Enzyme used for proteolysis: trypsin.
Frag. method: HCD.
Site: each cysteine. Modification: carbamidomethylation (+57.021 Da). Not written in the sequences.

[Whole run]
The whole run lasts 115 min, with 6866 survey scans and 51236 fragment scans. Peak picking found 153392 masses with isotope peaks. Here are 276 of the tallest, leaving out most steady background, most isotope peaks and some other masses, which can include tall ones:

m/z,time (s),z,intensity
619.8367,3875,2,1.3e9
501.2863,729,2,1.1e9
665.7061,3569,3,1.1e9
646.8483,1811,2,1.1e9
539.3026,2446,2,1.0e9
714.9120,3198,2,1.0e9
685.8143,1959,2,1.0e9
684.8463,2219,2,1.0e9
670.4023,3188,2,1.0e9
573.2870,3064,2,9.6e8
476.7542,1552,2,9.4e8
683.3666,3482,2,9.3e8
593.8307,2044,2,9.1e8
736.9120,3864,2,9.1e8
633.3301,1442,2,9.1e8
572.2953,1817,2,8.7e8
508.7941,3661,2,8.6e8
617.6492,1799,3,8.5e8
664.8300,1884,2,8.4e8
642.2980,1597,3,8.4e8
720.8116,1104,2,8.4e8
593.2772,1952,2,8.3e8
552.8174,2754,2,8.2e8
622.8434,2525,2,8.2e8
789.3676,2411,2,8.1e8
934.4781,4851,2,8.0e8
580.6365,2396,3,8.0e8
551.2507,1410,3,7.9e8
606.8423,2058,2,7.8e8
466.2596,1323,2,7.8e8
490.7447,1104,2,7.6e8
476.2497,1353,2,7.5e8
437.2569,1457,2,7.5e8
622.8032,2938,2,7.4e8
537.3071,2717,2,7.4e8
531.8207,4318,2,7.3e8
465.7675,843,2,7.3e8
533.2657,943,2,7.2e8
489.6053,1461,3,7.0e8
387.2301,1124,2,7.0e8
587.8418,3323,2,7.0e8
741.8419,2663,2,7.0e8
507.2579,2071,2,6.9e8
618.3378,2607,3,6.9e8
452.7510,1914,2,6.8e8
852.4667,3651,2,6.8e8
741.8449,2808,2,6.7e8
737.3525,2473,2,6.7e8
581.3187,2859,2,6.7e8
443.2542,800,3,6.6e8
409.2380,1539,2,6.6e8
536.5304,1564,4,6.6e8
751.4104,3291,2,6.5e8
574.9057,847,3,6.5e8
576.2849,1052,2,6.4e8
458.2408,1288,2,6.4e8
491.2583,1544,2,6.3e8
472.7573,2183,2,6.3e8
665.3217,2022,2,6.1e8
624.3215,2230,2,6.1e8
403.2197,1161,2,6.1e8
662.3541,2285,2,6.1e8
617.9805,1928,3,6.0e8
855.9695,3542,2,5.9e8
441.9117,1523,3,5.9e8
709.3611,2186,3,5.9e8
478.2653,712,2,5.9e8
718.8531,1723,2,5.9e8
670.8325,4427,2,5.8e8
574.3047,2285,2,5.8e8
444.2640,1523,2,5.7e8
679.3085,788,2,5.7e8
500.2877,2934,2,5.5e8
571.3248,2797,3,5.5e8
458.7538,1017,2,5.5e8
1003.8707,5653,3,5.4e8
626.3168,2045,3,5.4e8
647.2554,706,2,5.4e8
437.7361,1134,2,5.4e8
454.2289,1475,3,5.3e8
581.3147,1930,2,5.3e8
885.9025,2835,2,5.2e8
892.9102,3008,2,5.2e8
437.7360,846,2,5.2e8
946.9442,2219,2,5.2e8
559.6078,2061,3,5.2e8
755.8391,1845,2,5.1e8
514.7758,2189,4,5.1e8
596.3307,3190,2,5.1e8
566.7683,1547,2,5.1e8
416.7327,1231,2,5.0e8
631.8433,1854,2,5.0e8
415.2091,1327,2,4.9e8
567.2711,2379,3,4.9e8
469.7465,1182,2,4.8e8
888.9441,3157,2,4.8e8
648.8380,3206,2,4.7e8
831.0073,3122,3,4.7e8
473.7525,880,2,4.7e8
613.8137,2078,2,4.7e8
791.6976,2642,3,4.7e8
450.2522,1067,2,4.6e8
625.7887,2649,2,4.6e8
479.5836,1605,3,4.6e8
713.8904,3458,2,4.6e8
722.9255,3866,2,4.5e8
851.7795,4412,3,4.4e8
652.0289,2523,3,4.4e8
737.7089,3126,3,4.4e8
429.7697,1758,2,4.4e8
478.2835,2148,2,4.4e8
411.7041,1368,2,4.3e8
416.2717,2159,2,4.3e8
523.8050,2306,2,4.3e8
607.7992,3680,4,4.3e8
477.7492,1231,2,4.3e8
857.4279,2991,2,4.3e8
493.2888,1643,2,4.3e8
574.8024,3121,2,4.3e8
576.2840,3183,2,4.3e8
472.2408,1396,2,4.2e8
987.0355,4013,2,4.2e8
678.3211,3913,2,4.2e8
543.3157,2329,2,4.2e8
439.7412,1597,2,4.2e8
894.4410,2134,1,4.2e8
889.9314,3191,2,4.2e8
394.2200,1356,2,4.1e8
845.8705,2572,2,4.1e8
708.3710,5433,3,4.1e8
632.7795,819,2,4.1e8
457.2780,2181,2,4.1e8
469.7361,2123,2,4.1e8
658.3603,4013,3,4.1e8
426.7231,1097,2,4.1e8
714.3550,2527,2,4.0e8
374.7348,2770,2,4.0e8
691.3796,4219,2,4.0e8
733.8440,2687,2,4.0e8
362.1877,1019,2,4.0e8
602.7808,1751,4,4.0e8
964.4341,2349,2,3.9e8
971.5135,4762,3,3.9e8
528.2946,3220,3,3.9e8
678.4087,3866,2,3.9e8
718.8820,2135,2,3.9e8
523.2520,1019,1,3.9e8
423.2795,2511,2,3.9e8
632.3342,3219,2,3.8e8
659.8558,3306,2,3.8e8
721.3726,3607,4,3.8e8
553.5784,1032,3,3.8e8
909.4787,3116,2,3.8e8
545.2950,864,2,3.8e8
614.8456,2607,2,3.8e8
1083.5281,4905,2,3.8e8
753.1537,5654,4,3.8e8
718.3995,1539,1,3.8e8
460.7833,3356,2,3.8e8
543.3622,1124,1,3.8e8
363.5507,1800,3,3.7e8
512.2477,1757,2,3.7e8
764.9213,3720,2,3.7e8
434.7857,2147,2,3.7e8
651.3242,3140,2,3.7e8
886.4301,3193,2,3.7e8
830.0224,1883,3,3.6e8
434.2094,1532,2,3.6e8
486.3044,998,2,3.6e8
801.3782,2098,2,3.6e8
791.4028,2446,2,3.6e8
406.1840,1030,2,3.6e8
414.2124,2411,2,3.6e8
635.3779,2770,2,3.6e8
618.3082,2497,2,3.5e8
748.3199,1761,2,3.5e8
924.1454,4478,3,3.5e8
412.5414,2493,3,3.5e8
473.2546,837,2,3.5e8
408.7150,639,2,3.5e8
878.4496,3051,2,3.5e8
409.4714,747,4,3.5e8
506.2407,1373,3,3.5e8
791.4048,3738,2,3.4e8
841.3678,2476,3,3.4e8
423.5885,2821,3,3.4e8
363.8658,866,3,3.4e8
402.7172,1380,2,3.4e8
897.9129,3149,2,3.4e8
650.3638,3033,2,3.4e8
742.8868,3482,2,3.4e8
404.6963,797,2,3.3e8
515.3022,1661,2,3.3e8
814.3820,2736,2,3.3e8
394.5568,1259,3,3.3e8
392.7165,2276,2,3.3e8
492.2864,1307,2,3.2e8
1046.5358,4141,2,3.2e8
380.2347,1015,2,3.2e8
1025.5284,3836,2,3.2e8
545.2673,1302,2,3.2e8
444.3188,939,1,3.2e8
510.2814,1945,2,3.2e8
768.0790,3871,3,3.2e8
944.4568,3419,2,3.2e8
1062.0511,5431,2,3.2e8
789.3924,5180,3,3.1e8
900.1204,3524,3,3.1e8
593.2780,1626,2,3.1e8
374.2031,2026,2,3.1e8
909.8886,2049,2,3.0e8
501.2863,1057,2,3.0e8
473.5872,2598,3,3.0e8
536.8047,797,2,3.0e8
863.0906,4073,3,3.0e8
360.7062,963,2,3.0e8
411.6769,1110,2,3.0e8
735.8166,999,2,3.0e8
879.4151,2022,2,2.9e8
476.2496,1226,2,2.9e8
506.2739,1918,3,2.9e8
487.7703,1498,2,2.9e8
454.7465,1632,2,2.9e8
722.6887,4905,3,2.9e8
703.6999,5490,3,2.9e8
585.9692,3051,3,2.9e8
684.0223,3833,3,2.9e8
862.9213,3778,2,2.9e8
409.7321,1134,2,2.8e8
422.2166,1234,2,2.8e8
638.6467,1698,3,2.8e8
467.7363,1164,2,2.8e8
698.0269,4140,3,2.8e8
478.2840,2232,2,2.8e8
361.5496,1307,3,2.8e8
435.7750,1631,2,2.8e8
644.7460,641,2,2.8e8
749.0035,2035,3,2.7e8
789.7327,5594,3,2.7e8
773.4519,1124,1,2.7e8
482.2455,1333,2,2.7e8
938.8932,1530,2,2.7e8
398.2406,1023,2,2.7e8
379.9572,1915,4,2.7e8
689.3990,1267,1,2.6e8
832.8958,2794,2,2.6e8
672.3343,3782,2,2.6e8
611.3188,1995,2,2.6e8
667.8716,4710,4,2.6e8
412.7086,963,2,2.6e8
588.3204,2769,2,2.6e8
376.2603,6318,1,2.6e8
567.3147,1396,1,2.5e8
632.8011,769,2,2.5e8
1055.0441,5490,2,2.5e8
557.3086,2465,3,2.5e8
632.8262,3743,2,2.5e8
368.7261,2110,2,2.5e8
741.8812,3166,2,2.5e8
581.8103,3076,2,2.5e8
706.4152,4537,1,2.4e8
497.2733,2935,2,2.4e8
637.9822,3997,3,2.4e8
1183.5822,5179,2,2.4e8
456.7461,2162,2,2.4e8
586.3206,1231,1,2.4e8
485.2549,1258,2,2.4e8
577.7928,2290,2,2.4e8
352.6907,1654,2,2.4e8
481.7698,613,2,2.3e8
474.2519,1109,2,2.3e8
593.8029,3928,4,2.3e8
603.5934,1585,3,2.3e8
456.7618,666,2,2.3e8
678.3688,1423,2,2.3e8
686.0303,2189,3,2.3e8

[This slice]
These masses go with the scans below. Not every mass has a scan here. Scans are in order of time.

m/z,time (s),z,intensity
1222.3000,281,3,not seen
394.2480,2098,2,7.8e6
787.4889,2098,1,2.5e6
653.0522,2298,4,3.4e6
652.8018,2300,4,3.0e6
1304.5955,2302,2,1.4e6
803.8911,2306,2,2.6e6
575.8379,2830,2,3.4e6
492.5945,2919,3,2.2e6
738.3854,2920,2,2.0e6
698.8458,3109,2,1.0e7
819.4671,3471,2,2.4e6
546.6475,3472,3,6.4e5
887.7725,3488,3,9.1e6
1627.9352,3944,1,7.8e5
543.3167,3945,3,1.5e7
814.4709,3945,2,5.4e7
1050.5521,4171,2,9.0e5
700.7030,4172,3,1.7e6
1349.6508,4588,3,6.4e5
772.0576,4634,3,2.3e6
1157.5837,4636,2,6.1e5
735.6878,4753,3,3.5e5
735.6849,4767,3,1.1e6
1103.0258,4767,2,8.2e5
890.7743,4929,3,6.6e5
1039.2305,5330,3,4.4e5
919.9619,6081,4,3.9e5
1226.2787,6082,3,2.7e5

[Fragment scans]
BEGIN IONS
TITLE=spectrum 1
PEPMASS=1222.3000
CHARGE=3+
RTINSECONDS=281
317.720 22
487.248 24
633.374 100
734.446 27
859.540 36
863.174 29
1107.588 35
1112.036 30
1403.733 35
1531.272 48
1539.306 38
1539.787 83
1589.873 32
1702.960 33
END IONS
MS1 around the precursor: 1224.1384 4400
Potential peptides:
- SALNTVGNTSDTTGYITHQLQ[+0.9840]LELMDLIPTFIR selected as M+1: 50%
- SALNTVGNTSDTTGYITHQLQLELMDLIPTFIR selected as M+2: 10%
- something else: 40%
Either deamidation, or the instrument picked a heavier isotope.
Peak annotations for the leading candidate: 633.374 -> y5, 1539.787 -> y27++, 1531.272 -> y27-NH3++, 859.540 -> y7, 1403.733 -> y24++, 1702.960 -> y14, 1589.873 -> y13, 487.248 -> b5

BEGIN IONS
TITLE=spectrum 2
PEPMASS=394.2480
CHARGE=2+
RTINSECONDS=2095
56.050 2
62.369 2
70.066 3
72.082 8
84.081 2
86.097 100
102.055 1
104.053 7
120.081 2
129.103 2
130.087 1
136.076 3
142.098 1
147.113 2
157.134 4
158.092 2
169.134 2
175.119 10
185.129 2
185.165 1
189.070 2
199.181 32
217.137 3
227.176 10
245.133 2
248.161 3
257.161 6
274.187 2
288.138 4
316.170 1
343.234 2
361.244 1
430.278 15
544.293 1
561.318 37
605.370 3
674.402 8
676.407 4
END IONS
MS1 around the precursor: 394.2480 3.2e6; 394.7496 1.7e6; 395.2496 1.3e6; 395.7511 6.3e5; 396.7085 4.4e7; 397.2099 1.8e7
Potential peptides:
- LLMGVVR: 99%
Peak annotations: 86.097 -> immonium L/I, 561.318 -> y5, 199.181 -> a2, 430.278 -> y4, 175.119 -> y1, 227.176 -> b2, 72.082 -> immonium V, 674.402 -> y6, 104.053 -> immonium M, 257.161 -> y2-NH3, 288.138 -> int(MGV), 217.137 -> int(LM-CO), 189.070 -> int(MG), 245.133 -> int(LM), 274.187 -> y2, 158.092 -> y1-NH3, 544.293 -> y5-NH3

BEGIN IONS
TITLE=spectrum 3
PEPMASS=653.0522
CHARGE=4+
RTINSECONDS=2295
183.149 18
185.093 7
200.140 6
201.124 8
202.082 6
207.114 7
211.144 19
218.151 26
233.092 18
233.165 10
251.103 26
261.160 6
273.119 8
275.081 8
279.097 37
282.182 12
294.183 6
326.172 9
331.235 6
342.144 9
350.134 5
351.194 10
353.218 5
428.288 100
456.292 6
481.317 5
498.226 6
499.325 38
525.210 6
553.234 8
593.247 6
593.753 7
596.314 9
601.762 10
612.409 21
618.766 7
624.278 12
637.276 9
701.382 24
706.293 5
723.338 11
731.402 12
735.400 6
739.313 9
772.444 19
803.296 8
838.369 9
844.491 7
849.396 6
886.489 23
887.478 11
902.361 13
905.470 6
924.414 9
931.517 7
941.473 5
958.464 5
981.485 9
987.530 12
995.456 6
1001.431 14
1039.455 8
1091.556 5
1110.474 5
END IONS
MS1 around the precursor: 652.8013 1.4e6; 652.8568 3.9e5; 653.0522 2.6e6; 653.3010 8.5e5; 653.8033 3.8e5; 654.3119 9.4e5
Potential peptides:
- YDASNDHVVSNASCTTNCLAPLAK selected as M+1: 99%
Peak annotations: 428.288 -> y4, 499.325 -> y5, 279.097 -> b2, 251.103 -> a2, 218.151 -> y2, 886.489 -> y8, 612.409 -> y6, 772.444 -> y7, 211.144 -> int(PL), 183.149 -> int(PL-CO), 1001.431 -> b9, 902.361 -> b8, 987.530 -> y9, 282.182 -> int(LAP), 601.762 -> b11++, 637.276 -> b12++, 275.081 -> int(NC), 803.296 -> b7, 273.119 -> int(ASN), 201.124 -> y2-NH3, 593.753 -> b11-NH3++ M+1, 331.235 -> y3, 593.247 -> b11-NH3++, 202.082 -> int(SN), 200.140 -> y2-H2O, 353.218 -> int(APLA), 350.134 -> b3

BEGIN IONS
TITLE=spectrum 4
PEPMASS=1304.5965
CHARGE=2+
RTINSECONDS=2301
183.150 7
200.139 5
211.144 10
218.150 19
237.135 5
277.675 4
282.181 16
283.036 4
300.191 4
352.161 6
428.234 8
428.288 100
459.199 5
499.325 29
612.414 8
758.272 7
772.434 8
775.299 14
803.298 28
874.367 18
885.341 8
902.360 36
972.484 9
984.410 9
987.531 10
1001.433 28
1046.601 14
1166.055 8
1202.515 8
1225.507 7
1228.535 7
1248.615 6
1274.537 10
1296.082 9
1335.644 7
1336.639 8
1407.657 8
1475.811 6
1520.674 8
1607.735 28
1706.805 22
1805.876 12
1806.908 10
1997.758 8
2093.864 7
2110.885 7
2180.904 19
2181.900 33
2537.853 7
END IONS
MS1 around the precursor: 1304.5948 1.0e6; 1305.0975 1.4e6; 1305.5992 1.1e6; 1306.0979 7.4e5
Potential peptides:
- YDASNDHVVSNASCTTNCLAPLAK: 99%
Peak annotations: 428.288 -> y4, 902.360 -> b8, 2181.900 -> b20 M+1, 499.325 -> y5, 1607.735 -> y15, 1001.433 -> b9, 803.298 -> b7, 1706.805 -> y16, 2180.904 -> b20, 218.150 -> y2, 874.367 -> a8, 282.181 -> int(LAP), 775.299 -> a7, 1805.876 -> y17, 211.144 -> int(PL), 987.531 -> y9, 984.410 -> b9-NH3, 1296.082 -> precursor-NH3++, 772.434 -> y7, 612.414 -> y6, 885.341 -> b8-NH3, 1202.515 -> b11, 1336.639 -> y12 M+1, 1335.644 -> y12, 183.150 -> int(PL-CO), 1248.615 -> y11, 352.161 -> int(DHV), 200.139 -> y2-H2O, 237.135 -> int(HV)

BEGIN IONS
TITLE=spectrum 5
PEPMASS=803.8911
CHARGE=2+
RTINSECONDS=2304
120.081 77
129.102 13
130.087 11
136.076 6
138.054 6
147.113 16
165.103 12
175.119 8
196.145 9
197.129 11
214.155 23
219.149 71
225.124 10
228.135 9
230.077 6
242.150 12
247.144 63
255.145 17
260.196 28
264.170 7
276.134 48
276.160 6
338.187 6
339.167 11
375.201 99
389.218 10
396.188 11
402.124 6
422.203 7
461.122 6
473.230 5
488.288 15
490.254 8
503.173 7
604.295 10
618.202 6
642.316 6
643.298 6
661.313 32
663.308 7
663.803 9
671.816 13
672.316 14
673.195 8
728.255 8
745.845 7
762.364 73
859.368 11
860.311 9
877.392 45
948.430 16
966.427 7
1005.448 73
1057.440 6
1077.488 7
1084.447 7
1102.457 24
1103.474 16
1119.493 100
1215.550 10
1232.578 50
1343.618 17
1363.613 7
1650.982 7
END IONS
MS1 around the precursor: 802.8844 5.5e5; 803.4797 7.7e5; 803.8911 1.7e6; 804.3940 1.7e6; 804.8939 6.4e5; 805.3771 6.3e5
Potential peptides:
- VFQINGADTGNDDLK: 99%
Peak annotations: 1119.493 -> y11, 375.201 -> b3, 120.081 -> immonium F, 762.364 -> y7, 1005.448 -> y10, 219.149 -> a2, 247.144 -> b2, 276.134 -> int(FQ), 877.392 -> y8, 661.313 -> y6, 260.196 -> y2, 1102.457 -> y11-NH3, 214.155 -> int(QI-CO), 1343.618 -> y13-NH3, 147.113 -> y1, 948.430 -> y9, 488.288 -> b4, 672.316 -> y13-NH3++, 671.816 -> y13-H2O++, 129.102 -> y1-H2O, 242.150 -> int(QI), 130.087 -> y1-NH3, 604.295 -> y5, 389.218 -> int(FQI), 228.135 -> int(IN), 490.254 -> y4, 745.845 -> y14-NH3++, 643.298 -> y6-H2O, 402.124 -> int(GNDD), 230.077 -> int(ND), 473.230 -> y4-NH3

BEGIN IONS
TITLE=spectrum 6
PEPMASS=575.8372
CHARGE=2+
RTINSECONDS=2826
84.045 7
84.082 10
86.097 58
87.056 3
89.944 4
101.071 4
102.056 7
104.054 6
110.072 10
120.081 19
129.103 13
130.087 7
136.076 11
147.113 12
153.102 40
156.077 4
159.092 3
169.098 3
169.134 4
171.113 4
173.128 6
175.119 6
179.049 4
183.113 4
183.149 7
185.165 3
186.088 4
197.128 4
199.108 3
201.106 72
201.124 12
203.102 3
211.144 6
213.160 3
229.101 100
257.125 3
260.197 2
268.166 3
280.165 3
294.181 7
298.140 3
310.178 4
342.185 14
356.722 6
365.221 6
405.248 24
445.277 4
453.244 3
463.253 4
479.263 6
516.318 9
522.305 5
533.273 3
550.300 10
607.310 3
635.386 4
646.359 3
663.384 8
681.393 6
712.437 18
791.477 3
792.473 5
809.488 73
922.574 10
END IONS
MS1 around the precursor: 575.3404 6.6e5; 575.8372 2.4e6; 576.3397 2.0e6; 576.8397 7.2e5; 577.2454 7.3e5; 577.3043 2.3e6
Potential peptides:
- PMLPPVANALK: 99%
Peak annotations: 229.101 -> b2, 809.488 -> y8, 201.106 -> a2, 86.097 -> immonium L/I, 405.248 -> y8++, 712.437 -> y7, 342.185 -> b3, 129.103 -> y1-H2O, 147.113 -> y1, 550.300 -> int(PPVANA), 84.082 -> immonium K-NH3, 922.574 -> y9, 516.318 -> y5, 130.087 -> y1-NH3, 183.149 -> int(LP-CO), 294.181 -> int(PPV), 211.144 -> int(LP), 479.263 -> int(PPVAN), 365.221 -> int(PPVA), 104.054 -> immonium M, 356.722 -> y7++, 197.128 -> int(PV), 445.277 -> y4, 169.134 -> int(PV-CO), 171.113 -> int(VA), 186.088 -> int(AN), 87.056 -> immonium N, 268.166 -> int(PVA), 257.125 -> int(ANA), 453.244 -> int(PVANA), 260.197 -> y2

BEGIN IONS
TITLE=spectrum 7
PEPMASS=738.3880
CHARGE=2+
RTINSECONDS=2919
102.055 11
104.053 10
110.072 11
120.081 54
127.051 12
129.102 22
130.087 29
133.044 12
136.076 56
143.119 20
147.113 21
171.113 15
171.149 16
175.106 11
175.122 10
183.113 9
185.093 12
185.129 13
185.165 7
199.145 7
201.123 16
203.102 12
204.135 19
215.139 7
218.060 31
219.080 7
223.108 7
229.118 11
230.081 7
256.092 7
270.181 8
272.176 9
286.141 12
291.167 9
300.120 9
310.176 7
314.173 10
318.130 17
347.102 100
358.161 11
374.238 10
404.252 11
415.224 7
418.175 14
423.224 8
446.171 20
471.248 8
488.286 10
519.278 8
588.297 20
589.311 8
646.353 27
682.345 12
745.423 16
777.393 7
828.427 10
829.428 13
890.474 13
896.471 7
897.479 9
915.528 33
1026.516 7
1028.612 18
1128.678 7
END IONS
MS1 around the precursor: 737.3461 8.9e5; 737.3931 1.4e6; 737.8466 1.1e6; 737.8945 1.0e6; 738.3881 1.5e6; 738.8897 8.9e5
Potential peptides:
- LGVAFNVQSFEHK: 90%
Peak annotations: 120.081 -> immonium F, 130.087 -> y1-NH3, 129.102 -> y1-H2O, 147.113 -> y1, 143.119 -> a2, 171.113 -> b2, 102.055 -> immonium E, 110.072 -> immonium H, 488.286 -> b5, 270.181 -> b3
Likely interfering peptide: TTDMETIYDLGSK (2+), giving 203.102 -> b2, 291.167 -> y3, 318.130 -> b3, 404.252 -> y4, 519.278 -> y5, 682.345 -> y6, 896.471 -> y8

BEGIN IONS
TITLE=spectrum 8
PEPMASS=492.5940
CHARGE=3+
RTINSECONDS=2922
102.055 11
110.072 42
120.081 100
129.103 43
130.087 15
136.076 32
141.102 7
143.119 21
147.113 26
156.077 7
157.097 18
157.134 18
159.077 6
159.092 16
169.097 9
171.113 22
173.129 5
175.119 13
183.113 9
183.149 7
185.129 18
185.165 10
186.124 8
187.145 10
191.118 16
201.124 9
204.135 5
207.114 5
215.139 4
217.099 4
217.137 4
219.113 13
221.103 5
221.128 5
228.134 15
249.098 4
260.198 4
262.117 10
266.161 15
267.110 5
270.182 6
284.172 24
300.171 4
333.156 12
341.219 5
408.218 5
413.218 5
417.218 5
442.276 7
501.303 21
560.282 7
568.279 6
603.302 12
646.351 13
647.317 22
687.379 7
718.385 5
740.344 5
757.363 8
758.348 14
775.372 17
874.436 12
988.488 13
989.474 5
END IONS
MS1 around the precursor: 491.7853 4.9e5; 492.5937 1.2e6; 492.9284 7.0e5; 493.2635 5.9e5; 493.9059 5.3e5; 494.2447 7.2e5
The same neutral mass as scan 7, at another charge and at about the same time. The peaks in common include that scan's b2, b3 and y1.
Potential peptides:
- LGVAFNVQSFEHK: 99%
Peak annotations: 120.081 -> immonium F, 129.103 -> y1-H2O, 110.072 -> immonium H, 147.113 -> y1, 284.172 -> y2, 647.317 -> y5, 171.113 -> b2, 143.119 -> a2, 157.097 -> int(GV), 775.372 -> y6, 191.118 -> int(AF-CO), 266.161 -> y2-H2O, 130.087 -> y1-NH3, 228.134 -> int(VQ), 758.348 -> y6-NH3, 219.113 -> int(AF), 988.488 -> y8, 333.156 -> int(AFN), 874.436 -> y7, 102.055 -> immonium E, 262.117 -> int(FN), 757.363 -> y6-H2O, 560.282 -> y4, 270.182 -> b3, 568.279 -> y9++, 413.218 -> y3, 267.110 -> int(EH), 207.114 -> y3++, 341.219 -> b4, 249.098 -> int(EH-H2O)

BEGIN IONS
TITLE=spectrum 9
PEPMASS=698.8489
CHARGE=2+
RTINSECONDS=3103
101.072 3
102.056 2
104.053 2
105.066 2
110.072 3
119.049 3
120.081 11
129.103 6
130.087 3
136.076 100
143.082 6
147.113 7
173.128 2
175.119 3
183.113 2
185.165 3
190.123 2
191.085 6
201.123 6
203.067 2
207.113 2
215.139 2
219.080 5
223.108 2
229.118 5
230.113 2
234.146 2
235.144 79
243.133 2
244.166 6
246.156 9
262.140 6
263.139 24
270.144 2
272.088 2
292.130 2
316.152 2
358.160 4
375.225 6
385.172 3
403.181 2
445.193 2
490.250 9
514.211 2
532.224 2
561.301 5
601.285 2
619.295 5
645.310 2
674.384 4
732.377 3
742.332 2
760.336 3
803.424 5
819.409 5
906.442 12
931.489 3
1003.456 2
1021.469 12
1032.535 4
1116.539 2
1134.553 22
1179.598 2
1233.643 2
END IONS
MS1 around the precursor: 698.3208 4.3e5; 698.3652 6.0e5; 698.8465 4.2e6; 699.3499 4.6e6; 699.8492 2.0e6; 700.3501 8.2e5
Potential peptides:
- YVLDSSLEDLDK: 99%
Peak annotations: 136.076 -> immonium Y, 235.144 -> a2, 263.139 -> b2, 1134.553 -> y10, 1021.469 -> y9, 906.442 -> y8, 490.250 -> y4, 147.113 -> y1, 129.103 -> y1-H2O, 262.140 -> y2, 375.225 -> y3, 201.123 -> int(SL), 619.295 -> y5, 229.118 -> int(LD), 819.409 -> y7, 358.160 -> int(LED), 732.377 -> y6, 130.087 -> y1-NH3, 173.128 -> int(SL-CO), 445.193 -> int(SLED), 183.113 -> int(SL-H2O), 316.152 -> int(LDS), 243.133 -> int(LE), 403.181 -> int(LDSS), 102.056 -> immonium E, 601.285 -> y5-H2O, 215.139 -> int(LE-CO), 1003.456 -> y9-H2O, 1116.539 -> y10-H2O, 203.067 -> int(DS)
Likely interfering peptide: SMFTQEISLDAR (2+), giving 175.119 -> y1, 219.080 -> b2, 246.156 -> y2, 561.301 -> y5, 674.384 -> y6, 803.424 -> y7, 931.489 -> y8, 1032.535 -> y9, 1179.598 -> y10

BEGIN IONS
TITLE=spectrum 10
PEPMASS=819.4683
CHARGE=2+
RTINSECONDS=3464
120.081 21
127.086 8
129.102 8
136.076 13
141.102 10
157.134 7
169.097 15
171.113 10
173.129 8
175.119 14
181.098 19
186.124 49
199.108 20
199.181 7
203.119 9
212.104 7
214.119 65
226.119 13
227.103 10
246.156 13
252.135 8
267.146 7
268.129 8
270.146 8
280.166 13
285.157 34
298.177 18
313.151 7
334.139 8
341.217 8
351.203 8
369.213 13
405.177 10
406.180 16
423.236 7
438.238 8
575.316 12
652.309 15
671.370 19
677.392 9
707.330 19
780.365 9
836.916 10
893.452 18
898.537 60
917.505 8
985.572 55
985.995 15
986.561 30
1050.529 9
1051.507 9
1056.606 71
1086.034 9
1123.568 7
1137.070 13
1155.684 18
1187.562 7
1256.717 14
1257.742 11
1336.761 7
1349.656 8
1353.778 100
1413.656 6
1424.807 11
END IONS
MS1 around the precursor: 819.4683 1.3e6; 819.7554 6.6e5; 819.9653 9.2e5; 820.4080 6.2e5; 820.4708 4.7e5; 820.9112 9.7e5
Potential peptides:
- NVAPTVASPLLSLEAR: 99%
Peak annotations: 1353.778 -> y13, 1056.606 -> y10, 214.119 -> b2, 898.537 -> y8, 985.572 -> y9, 186.124 -> a2, 285.157 -> b3, 199.108 -> int(PT), 671.370 -> y6-NH3, 181.098 -> int(PT-H2O), 298.177 -> int(PTV), 1155.684 -> y11, 169.097 -> int(AP), 1256.717 -> y12, 175.119 -> y1, 369.213 -> int(VAPT), 246.156 -> y2, 280.166 -> int(PTV-H2O), 575.316 -> y5, 1424.807 -> y14, 141.102 -> int(AP-CO), 171.113 -> int(VA), 677.392 -> y13++, 268.129 -> b3-NH3, 270.146 -> int(APT), 252.135 -> int(APT-H2O), 1336.761 -> y13-NH3, 267.146 -> b3-H2O
Likely interfering peptide: IIPEFM[+15.9949]IQGGDFTR (2+), giving 423.236 -> y3, 652.309 -> y6, 780.365 -> y7, 893.452 -> y8, 1413.656 -> y12

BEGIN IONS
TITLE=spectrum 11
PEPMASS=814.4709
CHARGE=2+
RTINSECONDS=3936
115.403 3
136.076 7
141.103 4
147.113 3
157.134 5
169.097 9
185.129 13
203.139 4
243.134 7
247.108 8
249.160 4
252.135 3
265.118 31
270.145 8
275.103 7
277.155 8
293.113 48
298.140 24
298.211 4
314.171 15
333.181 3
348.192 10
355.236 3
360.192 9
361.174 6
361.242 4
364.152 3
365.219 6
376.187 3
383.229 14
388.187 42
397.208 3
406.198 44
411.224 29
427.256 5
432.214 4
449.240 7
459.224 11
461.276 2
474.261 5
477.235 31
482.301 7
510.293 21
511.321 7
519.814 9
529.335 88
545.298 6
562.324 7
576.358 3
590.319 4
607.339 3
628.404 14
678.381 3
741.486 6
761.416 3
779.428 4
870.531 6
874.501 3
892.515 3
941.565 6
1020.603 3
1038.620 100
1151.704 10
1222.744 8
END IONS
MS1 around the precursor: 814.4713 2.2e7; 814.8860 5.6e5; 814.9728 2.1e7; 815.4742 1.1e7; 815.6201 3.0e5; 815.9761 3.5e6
Potential peptides:
- EYLALPAEIVPATIK: 99%
Peak annotations: 1038.620 -> y10, 529.335 -> y5, 293.113 -> b2, 406.198 -> b3, 388.187 -> b3-H2O, 265.118 -> a2, 477.235 -> b4, 411.224 -> int(LPAE), 298.140 -> int(PAE), 510.293 -> int(PAEIV), 314.171 -> int(AEI), 628.404 -> y6, 383.229 -> int(PATI), 185.129 -> int(LA), 459.224 -> b4-H2O, 348.192 -> int(YLA), 1151.704 -> y11, 519.814 -> y10++, 169.097 -> int(PA), 277.155 -> int(YL), 270.145 -> int(PAT), 1222.744 -> y12, 136.076 -> immonium Y, 243.134 -> int(EI), 511.321 -> y5-H2O, 275.103 -> b2-H2O, 449.240 -> a4, 562.324 -> a5, 870.531 -> y8, 941.565 -> y9, 741.486 -> y7, 157.134 -> int(LA-CO), 427.256 -> y8-NH3++, 249.160 -> int(YL-CO), 141.103 -> int(PA-CO), 361.242 -> y3, 298.211 -> int(LAL), 590.319 -> b5, 252.135 -> int(PAT-H2O), 1020.603 -> y10-H2O, 147.113 -> y1, 576.358 -> y11++, 461.276 -> int(YLAL)

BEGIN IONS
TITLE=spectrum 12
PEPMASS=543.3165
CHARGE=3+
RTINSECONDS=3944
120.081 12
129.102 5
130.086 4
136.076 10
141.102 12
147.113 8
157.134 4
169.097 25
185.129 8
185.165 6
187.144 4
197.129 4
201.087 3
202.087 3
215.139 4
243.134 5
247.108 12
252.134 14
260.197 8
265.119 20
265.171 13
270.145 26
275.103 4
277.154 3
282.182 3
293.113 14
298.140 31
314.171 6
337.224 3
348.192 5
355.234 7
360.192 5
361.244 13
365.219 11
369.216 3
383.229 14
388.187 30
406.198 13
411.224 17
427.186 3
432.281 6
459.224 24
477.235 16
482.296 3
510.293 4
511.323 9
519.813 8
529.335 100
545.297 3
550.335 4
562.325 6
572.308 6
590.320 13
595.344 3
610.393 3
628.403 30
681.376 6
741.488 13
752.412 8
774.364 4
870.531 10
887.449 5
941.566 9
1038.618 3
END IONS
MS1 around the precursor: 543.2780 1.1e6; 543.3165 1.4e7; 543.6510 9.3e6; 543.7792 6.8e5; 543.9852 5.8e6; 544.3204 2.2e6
The same neutral mass as scan 11, at another charge and at about the same time. Shared peaks include that scan's y3, y5, y6, y7, y8, y9, y10 and y10++.
Potential peptides:
- EYLALPAEIVPATIK: 99%
Peak annotations: 529.335 -> y5, 298.140 -> int(PAE), 388.187 -> b3-H2O, 628.403 -> y6, 270.145 -> int(PAT), 169.097 -> int(PA), 459.224 -> b4-H2O, 265.119 -> a2, 411.224 -> int(LPAE), 477.235 -> b4, 252.134 -> int(PAT-H2O), 293.113 -> b2, 383.229 -> int(PATI), 265.171 -> y5++, 361.244 -> y3, 590.320 -> b5, 406.198 -> b3, 741.488 -> y7, 141.102 -> int(PA-CO), 870.531 -> y8, 136.076 -> immonium Y, 511.323 -> y5-H2O, 941.566 -> y9, 519.813 -> y10++, 147.113 -> y1, 185.129 -> int(LA), 260.197 -> y2, 432.281 -> y4, 314.171 -> int(AEI), 572.308 -> b5-H2O, 562.325 -> a5, 887.449 -> b8, 348.192 -> int(YLA), 243.134 -> int(EI), 129.102 -> y1-H2O, 215.139 -> int(TI), 510.293 -> int(PAEIV), 130.086 -> y1-NH3, 187.144 -> int(TI-CO), 197.129 -> int(VP), 157.134 -> int(LA-CO), 275.103 -> b2-H2O, 201.087 -> int(AE), 1038.618 -> y10, 277.154 -> int(YL), 610.393 -> y6-H2O, 282.182 -> int(ALP), 369.216 -> int(VPAT)

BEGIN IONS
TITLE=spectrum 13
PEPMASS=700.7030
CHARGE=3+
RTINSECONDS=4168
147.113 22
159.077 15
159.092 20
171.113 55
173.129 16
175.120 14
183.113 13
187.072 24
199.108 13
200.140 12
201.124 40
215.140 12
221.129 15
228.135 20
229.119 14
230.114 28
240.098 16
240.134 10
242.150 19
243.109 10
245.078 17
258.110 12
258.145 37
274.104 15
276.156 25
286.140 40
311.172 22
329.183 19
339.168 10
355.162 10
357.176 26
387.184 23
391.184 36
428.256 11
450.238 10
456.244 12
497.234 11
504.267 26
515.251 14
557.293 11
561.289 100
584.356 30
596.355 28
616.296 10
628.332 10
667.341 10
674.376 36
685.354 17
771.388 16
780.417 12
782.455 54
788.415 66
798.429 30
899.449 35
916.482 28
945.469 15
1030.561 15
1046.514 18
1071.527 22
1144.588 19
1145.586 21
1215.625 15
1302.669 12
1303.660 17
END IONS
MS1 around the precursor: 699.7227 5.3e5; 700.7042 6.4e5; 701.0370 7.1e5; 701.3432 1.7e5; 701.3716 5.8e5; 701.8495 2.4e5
Potential peptides:
- AVGEVTQLSADLQNLGLDEK: 99%
Peak annotations: 561.289 -> y5, 788.415 -> y7, 171.113 -> b2, 201.124 -> int(VT), 286.140 -> int(VGE), 258.145 -> y2-H2O, 391.184 -> y3, 674.376 -> y6, 899.449 -> y8-NH3, 798.429 -> b8, 230.114 -> int(TQ), 916.482 -> y8, 357.176 -> b4, 504.267 -> y4, 276.156 -> y2, 187.072 -> int(GE), 147.113 -> y1, 1071.527 -> b11, 1145.586 -> y10 M+1, 228.135 -> b3, 1144.588 -> y10, 329.183 -> a4, 242.150 -> int(QL), 245.078 -> int(DE), 685.354 -> b7, 173.129 -> int(VT-CO), 771.388 -> y7-NH3, 1215.625 -> y11, 159.077 -> int(SA), 274.104 -> int(SAD), 229.119 -> int(EV), 183.113 -> int(VT-H2O), 200.140 -> a3, 456.244 -> b5, 1302.669 -> y12, 780.417 -> b8-H2O, 557.293 -> b6, 243.109 -> int(QN), 667.341 -> b7-H2O, 339.168 -> b4-H2O

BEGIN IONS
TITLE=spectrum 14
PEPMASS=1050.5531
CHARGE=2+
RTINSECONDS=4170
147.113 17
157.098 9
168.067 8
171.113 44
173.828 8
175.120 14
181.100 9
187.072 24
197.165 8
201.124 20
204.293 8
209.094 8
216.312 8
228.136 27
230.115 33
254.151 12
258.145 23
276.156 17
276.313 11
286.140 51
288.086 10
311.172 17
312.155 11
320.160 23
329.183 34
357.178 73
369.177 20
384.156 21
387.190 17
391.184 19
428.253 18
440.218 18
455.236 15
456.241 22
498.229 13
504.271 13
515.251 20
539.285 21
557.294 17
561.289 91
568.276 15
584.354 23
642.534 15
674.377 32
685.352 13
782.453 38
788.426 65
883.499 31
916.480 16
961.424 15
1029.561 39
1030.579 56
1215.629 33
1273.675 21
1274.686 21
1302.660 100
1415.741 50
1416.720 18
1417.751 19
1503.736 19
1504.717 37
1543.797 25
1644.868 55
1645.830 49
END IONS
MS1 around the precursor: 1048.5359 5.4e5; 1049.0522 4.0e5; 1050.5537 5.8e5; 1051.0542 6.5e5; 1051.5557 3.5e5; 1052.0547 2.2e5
The same neutral mass as scan 13, at another charge and at about the same time. Recurring here: scan 13's y3, y4, y5, y6, y7, y8, y11 and y12.
Potential peptides:
- AVGEVTQLSADLQNLGLDEK: 90%
Peak annotations: 1302.660 -> y12, 561.289 -> y5, 357.178 -> b4, 788.426 -> y7, 1644.868 -> y15, 286.140 -> int(VGE), 1415.741 -> y13, 171.113 -> b2, 1029.561 -> y9, 329.183 -> a4, 1215.629 -> y11, 230.115 -> int(TQ), 674.377 -> y6, 228.136 -> b3, 1543.797 -> y14, 187.072 -> int(GE), 258.145 -> y2-H2O, 456.241 -> b5, 539.285 -> b6-H2O, 201.124 -> int(VT), 391.184 -> y3, 428.253 -> a5, 557.294 -> b6, 147.113 -> y1, 276.156 -> y2, 387.190 -> int(GEVT), 916.480 -> y8, 504.271 -> y4, 685.352 -> b7, 157.098 -> int(VG)

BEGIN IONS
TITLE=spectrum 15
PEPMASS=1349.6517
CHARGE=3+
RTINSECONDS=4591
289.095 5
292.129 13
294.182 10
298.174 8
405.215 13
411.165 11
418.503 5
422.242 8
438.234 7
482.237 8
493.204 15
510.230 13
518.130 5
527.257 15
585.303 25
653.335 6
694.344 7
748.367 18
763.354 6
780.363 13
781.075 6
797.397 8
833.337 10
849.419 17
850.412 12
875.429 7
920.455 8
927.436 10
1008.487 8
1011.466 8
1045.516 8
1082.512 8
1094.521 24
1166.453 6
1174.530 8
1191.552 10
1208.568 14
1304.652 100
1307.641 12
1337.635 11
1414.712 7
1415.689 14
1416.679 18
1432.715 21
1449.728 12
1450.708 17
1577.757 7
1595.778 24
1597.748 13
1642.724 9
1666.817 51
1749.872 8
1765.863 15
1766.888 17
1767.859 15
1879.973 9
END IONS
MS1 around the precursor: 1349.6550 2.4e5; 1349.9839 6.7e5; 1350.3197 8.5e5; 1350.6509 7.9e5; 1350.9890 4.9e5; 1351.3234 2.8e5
Potential peptides:
- GAANNVGGGVFTYGAIDTTNCGALVAYQPLSSATYYQFK: 90%
Peak annotations: 1304.652 -> y11, 1666.817 -> y14, 585.303 -> y4, 1094.521 -> y9, 1595.778 -> y13, 1432.715 -> y12, 748.367 -> y5, 849.419 -> y6, 1765.863 -> y15, 527.257 -> b6, 1415.689 -> y12-NH3, 1208.568 -> b13, 780.363 -> b10-NH3, 510.230 -> b6-NH3, 292.129 -> int(YQ), 405.215 -> y3-NH3, 1449.728 -> b16, 411.165 -> b5-NH3, 294.182 -> y2, 927.436 -> b11-NH3, 920.455 -> y7, 797.397 -> b10, 422.242 -> y3, 1045.516 -> b12, 1577.757 -> y13-H2O, 1414.712 -> y12-H2O, 289.095 -> int(CGA)

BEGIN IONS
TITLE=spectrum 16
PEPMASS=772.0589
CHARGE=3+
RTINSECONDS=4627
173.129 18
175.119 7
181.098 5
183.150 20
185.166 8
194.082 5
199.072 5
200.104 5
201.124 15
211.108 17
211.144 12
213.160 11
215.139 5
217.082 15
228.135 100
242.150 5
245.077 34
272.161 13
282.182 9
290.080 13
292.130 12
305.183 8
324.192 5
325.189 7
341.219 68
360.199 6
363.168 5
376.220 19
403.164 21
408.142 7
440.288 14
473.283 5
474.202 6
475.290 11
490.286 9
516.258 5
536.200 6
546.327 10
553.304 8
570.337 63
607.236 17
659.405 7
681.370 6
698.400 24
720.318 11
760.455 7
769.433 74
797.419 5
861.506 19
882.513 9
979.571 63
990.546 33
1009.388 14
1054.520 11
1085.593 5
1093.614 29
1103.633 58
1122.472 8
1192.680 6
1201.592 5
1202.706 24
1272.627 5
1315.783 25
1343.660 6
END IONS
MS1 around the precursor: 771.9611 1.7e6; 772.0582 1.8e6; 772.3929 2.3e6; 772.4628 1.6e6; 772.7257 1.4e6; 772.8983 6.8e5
Potential peptides:
- DEYQALCELVNPIAQPLANR: 99%
Peak annotations: 769.433 -> y7, 979.571 -> y9, 570.337 -> y5, 245.077 -> b2, 1093.614 -> y10, 698.400 -> y6, 403.164 -> int(LCE), 607.236 -> b5, 217.082 -> a2, 1009.388 -> b8, 720.318 -> b6, 282.182 -> int(PIA), 490.286 -> y9++, 882.513 -> y8, 553.304 -> y5-NH3, 1122.472 -> b9, 408.142 -> b3, 175.119 -> y1, 325.189 -> int(NPI), 536.200 -> b4, 1192.680 -> y11, 681.370 -> y6-NH3, 474.202 -> int(ALCE), 360.199 -> y3, 473.283 -> y4, 363.168 -> int(YQA)
Likely interfering peptide: VQLVIETTLAVAGTK (2+), giving 228.135 -> b2, 305.183 -> y3, 341.219 -> b3, 376.220 -> y4, 440.288 -> b4, 475.290 -> y5, 546.327 -> y6, 659.405 -> y7, 760.455 -> y8, 861.506 -> y9, 990.546 -> y10, 1103.633 -> y11, 1202.706 -> y12, 1315.783 -> y13

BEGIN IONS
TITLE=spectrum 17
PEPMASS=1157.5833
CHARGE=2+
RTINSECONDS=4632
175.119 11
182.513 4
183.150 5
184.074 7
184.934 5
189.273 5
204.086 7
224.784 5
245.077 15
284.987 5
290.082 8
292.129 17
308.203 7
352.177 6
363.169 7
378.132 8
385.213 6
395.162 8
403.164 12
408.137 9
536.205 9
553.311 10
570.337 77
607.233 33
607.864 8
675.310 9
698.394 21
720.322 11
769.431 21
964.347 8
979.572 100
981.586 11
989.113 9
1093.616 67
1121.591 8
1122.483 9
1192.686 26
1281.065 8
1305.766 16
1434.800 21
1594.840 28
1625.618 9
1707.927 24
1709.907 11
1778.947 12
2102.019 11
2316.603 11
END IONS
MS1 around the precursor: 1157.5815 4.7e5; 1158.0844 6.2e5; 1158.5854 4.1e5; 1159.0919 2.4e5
Same neutral mass as scan 16, at another charge and at about the same time. The peaks in common include scan 16's b9, y1, y5, y6, y7, y9, y10 and y11.
Potential peptides:
- DEYQALCELVNPIAQPLANR: 99%
Peak annotations: 979.572 -> y9, 570.337 -> y5, 1093.616 -> y10, 607.233 -> b5, 1594.840 -> y14, 1192.686 -> y11, 1707.927 -> y15, 698.394 -> y6, 769.431 -> y7, 1434.800 -> y13, 292.129 -> int(YQ), 1305.766 -> y12, 245.077 -> b2, 403.164 -> int(LCE), 1778.947 -> y16, 720.322 -> b6, 175.119 -> y1, 553.311 -> y5-NH3, 408.137 -> b3, 536.205 -> b4, 1122.483 -> b9, 290.082 -> int(CE), 363.169 -> int(YQA)

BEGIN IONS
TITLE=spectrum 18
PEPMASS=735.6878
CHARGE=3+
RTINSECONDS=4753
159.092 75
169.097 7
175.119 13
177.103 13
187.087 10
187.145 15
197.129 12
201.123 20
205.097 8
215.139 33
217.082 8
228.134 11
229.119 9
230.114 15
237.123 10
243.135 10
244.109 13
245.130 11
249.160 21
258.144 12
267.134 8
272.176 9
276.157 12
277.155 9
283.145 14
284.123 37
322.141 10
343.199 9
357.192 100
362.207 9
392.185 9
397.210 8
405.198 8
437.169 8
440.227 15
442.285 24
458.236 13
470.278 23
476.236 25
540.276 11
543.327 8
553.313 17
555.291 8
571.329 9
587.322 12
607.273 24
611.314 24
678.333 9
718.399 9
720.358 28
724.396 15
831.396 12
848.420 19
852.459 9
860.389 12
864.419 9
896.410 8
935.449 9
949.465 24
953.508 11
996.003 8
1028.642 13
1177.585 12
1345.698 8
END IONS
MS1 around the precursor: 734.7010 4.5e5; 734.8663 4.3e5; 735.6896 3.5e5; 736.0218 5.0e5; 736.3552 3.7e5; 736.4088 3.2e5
Potential peptides:
- LYDTYGFPADLTQLMAEEK: 99%
Peak annotations: 284.123 -> int(PAD), 720.358 -> y6, 476.236 -> y4, 949.465 -> y8, 607.273 -> y5, 249.160 -> a2, 848.420 -> y7, 276.157 -> y2, 860.389 -> b7, 258.144 -> y2-H2O, 1177.585 -> y10, 831.396 -> y7-NH3, 322.141 -> int(TYG), 392.185 -> b3, 343.199 -> int(LTQ), 277.155 -> b2, 397.210 -> int(PADL), 437.169 -> int(DTYG), 405.198 -> y3

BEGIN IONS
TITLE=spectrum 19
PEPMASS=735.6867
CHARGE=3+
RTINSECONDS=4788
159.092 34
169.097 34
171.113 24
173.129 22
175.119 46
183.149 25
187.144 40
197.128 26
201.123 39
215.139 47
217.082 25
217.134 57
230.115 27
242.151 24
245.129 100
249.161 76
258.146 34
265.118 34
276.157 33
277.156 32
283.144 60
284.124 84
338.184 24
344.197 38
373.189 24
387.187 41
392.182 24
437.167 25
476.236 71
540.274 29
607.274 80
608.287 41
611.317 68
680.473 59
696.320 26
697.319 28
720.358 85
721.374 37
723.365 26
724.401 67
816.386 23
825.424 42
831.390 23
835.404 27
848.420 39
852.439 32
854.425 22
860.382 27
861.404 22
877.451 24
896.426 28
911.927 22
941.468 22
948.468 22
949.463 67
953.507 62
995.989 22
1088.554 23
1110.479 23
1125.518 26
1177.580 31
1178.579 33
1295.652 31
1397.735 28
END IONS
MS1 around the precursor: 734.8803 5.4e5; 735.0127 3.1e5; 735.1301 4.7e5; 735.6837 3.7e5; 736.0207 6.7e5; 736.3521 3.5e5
The same precursor as scan 18. The peaks in common include that scan's b7, y2, y4, y5, y6, y7, y8 and y10.
Potential peptides:
- LYDTYGFPADLTQLMAEEK: 99%
Peak annotations: 720.358 -> y6, 284.124 -> int(PAD), 607.274 -> y5, 249.161 -> a2, 476.236 -> y4, 949.463 -> y8, 387.187 -> y3-H2O, 848.420 -> y7, 258.146 -> y2-H2O, 276.157 -> y2, 1178.579 -> y10 M+1, 277.156 -> b2, 1177.580 -> y10, 860.382 -> b7, 437.167 -> int(DTYG), 373.189 -> int(QLM), 392.182 -> b3, 831.390 -> y7-NH3

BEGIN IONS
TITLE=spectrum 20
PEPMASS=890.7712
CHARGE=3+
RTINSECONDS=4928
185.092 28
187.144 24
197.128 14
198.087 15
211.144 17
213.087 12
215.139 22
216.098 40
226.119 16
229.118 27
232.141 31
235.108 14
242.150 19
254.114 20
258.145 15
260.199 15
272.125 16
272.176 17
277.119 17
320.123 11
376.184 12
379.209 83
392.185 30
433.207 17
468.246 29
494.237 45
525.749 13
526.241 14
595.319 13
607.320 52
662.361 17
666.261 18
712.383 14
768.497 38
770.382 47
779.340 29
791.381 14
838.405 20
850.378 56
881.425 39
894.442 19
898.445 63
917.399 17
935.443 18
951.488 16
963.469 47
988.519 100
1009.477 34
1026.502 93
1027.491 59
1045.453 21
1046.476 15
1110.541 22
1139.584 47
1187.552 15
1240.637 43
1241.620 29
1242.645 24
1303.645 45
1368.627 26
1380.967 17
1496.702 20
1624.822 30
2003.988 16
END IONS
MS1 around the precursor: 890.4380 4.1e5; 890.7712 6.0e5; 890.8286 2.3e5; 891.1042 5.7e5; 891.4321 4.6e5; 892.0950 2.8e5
Potential peptides:
- LDYYSQFQPSSLTIQQYLDFGR selected as M+1: 99%
Peak annotations: 1026.502 -> y8, 379.209 -> y3, 898.445 -> y7, 607.320 -> y5, 1139.584 -> y9, 770.382 -> y6, 494.237 -> y4, 1240.637 -> y10, 881.425 -> y7-NH3, 1009.477 -> y8-NH3, 232.141 -> y2, 1624.822 -> y14, 392.185 -> b3, 229.118 -> b2, 1045.453 -> b8, 254.114 -> int(PSS-H2O), 433.207 -> int(LDFG), 917.399 -> b7, 272.125 -> int(PSS), 376.184 -> int(LDF), 320.123 -> int(DFG)

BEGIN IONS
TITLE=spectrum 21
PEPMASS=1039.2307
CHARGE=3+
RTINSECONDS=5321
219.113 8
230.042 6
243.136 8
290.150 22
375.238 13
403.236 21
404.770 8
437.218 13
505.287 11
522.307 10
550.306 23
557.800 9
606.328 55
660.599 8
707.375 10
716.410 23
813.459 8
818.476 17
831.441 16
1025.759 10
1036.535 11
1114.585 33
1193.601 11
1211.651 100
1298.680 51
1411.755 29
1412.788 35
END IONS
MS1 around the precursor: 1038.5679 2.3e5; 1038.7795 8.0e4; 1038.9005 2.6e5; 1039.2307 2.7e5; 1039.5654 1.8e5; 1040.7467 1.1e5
Potential peptides:
- VSVSSKGSISTPNSPVKMTLIPSPNSPFQK selected as M+1: 15%
- TTVQQSARMLVAEIHGEIQIGALFPIHR: 10%
- something else: 75%
The fragments do not clearly separate these candidates.
Peak annotations for the leading candidate: 606.328 -> y5, 1298.680 -> b26++, 1114.585 -> y10, 1411.755 -> b28-H2O++, 557.800 -> y10++

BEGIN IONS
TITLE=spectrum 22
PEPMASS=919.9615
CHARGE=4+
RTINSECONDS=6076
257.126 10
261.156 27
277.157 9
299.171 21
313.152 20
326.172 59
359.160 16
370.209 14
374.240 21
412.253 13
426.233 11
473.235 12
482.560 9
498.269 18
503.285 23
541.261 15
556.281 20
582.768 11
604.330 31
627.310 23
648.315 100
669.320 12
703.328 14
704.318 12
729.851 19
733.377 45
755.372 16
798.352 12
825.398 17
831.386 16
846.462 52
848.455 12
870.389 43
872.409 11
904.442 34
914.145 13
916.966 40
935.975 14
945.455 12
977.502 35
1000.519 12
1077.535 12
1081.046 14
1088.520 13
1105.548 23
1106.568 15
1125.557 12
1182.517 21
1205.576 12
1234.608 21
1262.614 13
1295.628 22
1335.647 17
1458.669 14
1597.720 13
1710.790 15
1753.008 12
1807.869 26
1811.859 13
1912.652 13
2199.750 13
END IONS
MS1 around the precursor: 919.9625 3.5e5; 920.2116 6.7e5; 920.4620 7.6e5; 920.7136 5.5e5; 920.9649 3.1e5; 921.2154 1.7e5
Potential peptides:
- LQQQEQDPTNLYIANLPLDFTEQMLETELNK: 99%
Peak annotations: 326.172 -> int(PLD), 846.462 -> y7, 733.377 -> y6, 870.389 -> b7, 977.502 -> y8, 904.442 -> y15++, 604.330 -> y5, 261.156 -> y2, 1807.869 -> y15, 503.285 -> y4, 627.310 -> b5, 1105.548 -> y9, 1295.628 -> b11, 1182.517 -> b10, 299.171 -> int(IAN), 1234.608 -> y10, 374.240 -> y3, 313.152 -> int(PTN), 498.269 -> b4, 1335.647 -> y11, 755.372 -> b6, 1458.669 -> b12, 370.209 -> b3, 703.328 -> int(PLDFTE), 1597.720 -> y13, 412.253 -> int(IANL), 1088.520 -> y9-NH3, 426.233 -> int(PTNL), 257.126 -> int(QQ), 277.157 -> int(LY)

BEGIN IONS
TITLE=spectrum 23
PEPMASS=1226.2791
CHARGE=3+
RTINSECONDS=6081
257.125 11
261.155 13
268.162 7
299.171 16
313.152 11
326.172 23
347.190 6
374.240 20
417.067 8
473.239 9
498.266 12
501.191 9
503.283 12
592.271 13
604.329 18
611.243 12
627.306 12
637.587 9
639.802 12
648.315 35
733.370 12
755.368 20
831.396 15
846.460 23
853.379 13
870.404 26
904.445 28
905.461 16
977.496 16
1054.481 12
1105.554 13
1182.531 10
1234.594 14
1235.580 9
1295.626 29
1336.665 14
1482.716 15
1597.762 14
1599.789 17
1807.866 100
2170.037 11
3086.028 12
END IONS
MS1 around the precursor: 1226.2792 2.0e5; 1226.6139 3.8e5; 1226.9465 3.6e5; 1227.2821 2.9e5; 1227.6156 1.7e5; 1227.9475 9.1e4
The same neutral mass as scan 22, in a different charge state and at about the same time. Shared peaks include that scan's y5, y6, y7, y8, y9, y10, y15 and y15++.
Potential peptides:
- LQQQEQDPTNLYIANLPLDFTEQMLETELNK: 99%
Peak annotations: 1807.866 -> y15, 1295.626 -> b11, 904.445 -> y15++, 870.404 -> b7, 326.172 -> int(PLD), 846.460 -> y7, 755.368 -> b6, 374.240 -> y3, 604.329 -> y5, 977.496 -> y8, 299.171 -> int(IAN), 1482.716 -> y12, 1234.594 -> y10, 1597.762 -> y13, 261.155 -> y2, 853.379 -> b7-NH3, 1105.554 -> y9, 498.266 -> b4, 733.370 -> y6, 503.283 -> y4, 627.306 -> b5, 257.125 -> int(QQ), 313.152 -> int(PTN), 1182.531 -> b10, 501.191 -> int(QEQD), 473.239 -> int(PLDF)

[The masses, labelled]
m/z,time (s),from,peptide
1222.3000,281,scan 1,SALNTVGNTSDTTGYITHQLQ[+0.9840]LELMDLIPTFIR selected as M+1 (only a guess)
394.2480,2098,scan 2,LLMGVVR
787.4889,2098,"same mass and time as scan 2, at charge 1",LLMGVVR
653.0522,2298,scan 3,YDASNDHVVSNASCTTNCLAPLAK selected as M+1
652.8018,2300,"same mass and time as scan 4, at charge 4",YDASNDHVVSNASCTTNCLAPLAK
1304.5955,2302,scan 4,YDASNDHVVSNASCTTNCLAPLAK
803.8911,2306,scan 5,VFQINGADTGNDDLK
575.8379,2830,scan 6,PMLPPVANALK
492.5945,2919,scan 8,LGVAFNVQSFEHK
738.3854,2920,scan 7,LGVAFNVQSFEHK
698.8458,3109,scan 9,YVLDSSLEDLDK
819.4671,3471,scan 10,NVAPTVASPLLSLEAR
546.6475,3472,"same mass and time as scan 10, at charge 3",NVAPTVASPLLSLEAR
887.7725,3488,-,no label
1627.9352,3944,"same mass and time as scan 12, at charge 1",EYLALPAEIVPATIK
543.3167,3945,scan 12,EYLALPAEIVPATIK
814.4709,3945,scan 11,EYLALPAEIVPATIK
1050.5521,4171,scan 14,AVGEVTQLSADLQNLGLDEK
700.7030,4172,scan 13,AVGEVTQLSADLQNLGLDEK
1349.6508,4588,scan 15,GAANNVGGGVFTYGAIDTTNCGALVAYQPLSSATYYQFK
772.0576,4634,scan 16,DEYQALCELVNPIAQPLANR
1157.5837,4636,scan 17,DEYQALCELVNPIAQPLANR
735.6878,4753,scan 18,LYDTYGFPADLTQLMAEEK
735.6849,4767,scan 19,LYDTYGFPADLTQLMAEEK
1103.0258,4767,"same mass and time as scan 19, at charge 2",LYDTYGFPADLTQLMAEEK
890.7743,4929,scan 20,LDYYSQFQPSSLTIQQYLDFGR selected as M+1
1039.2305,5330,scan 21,VSVSSKGSISTPNSPVKMTLIPSPNSPFQK selected as M+1 (only a guess)
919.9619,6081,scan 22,LQQQEQDPTNLYIANLPLDFTEQMLETELNK
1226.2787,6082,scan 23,LQQQEQDPTNLYIANLPLDFTEQMLETELNK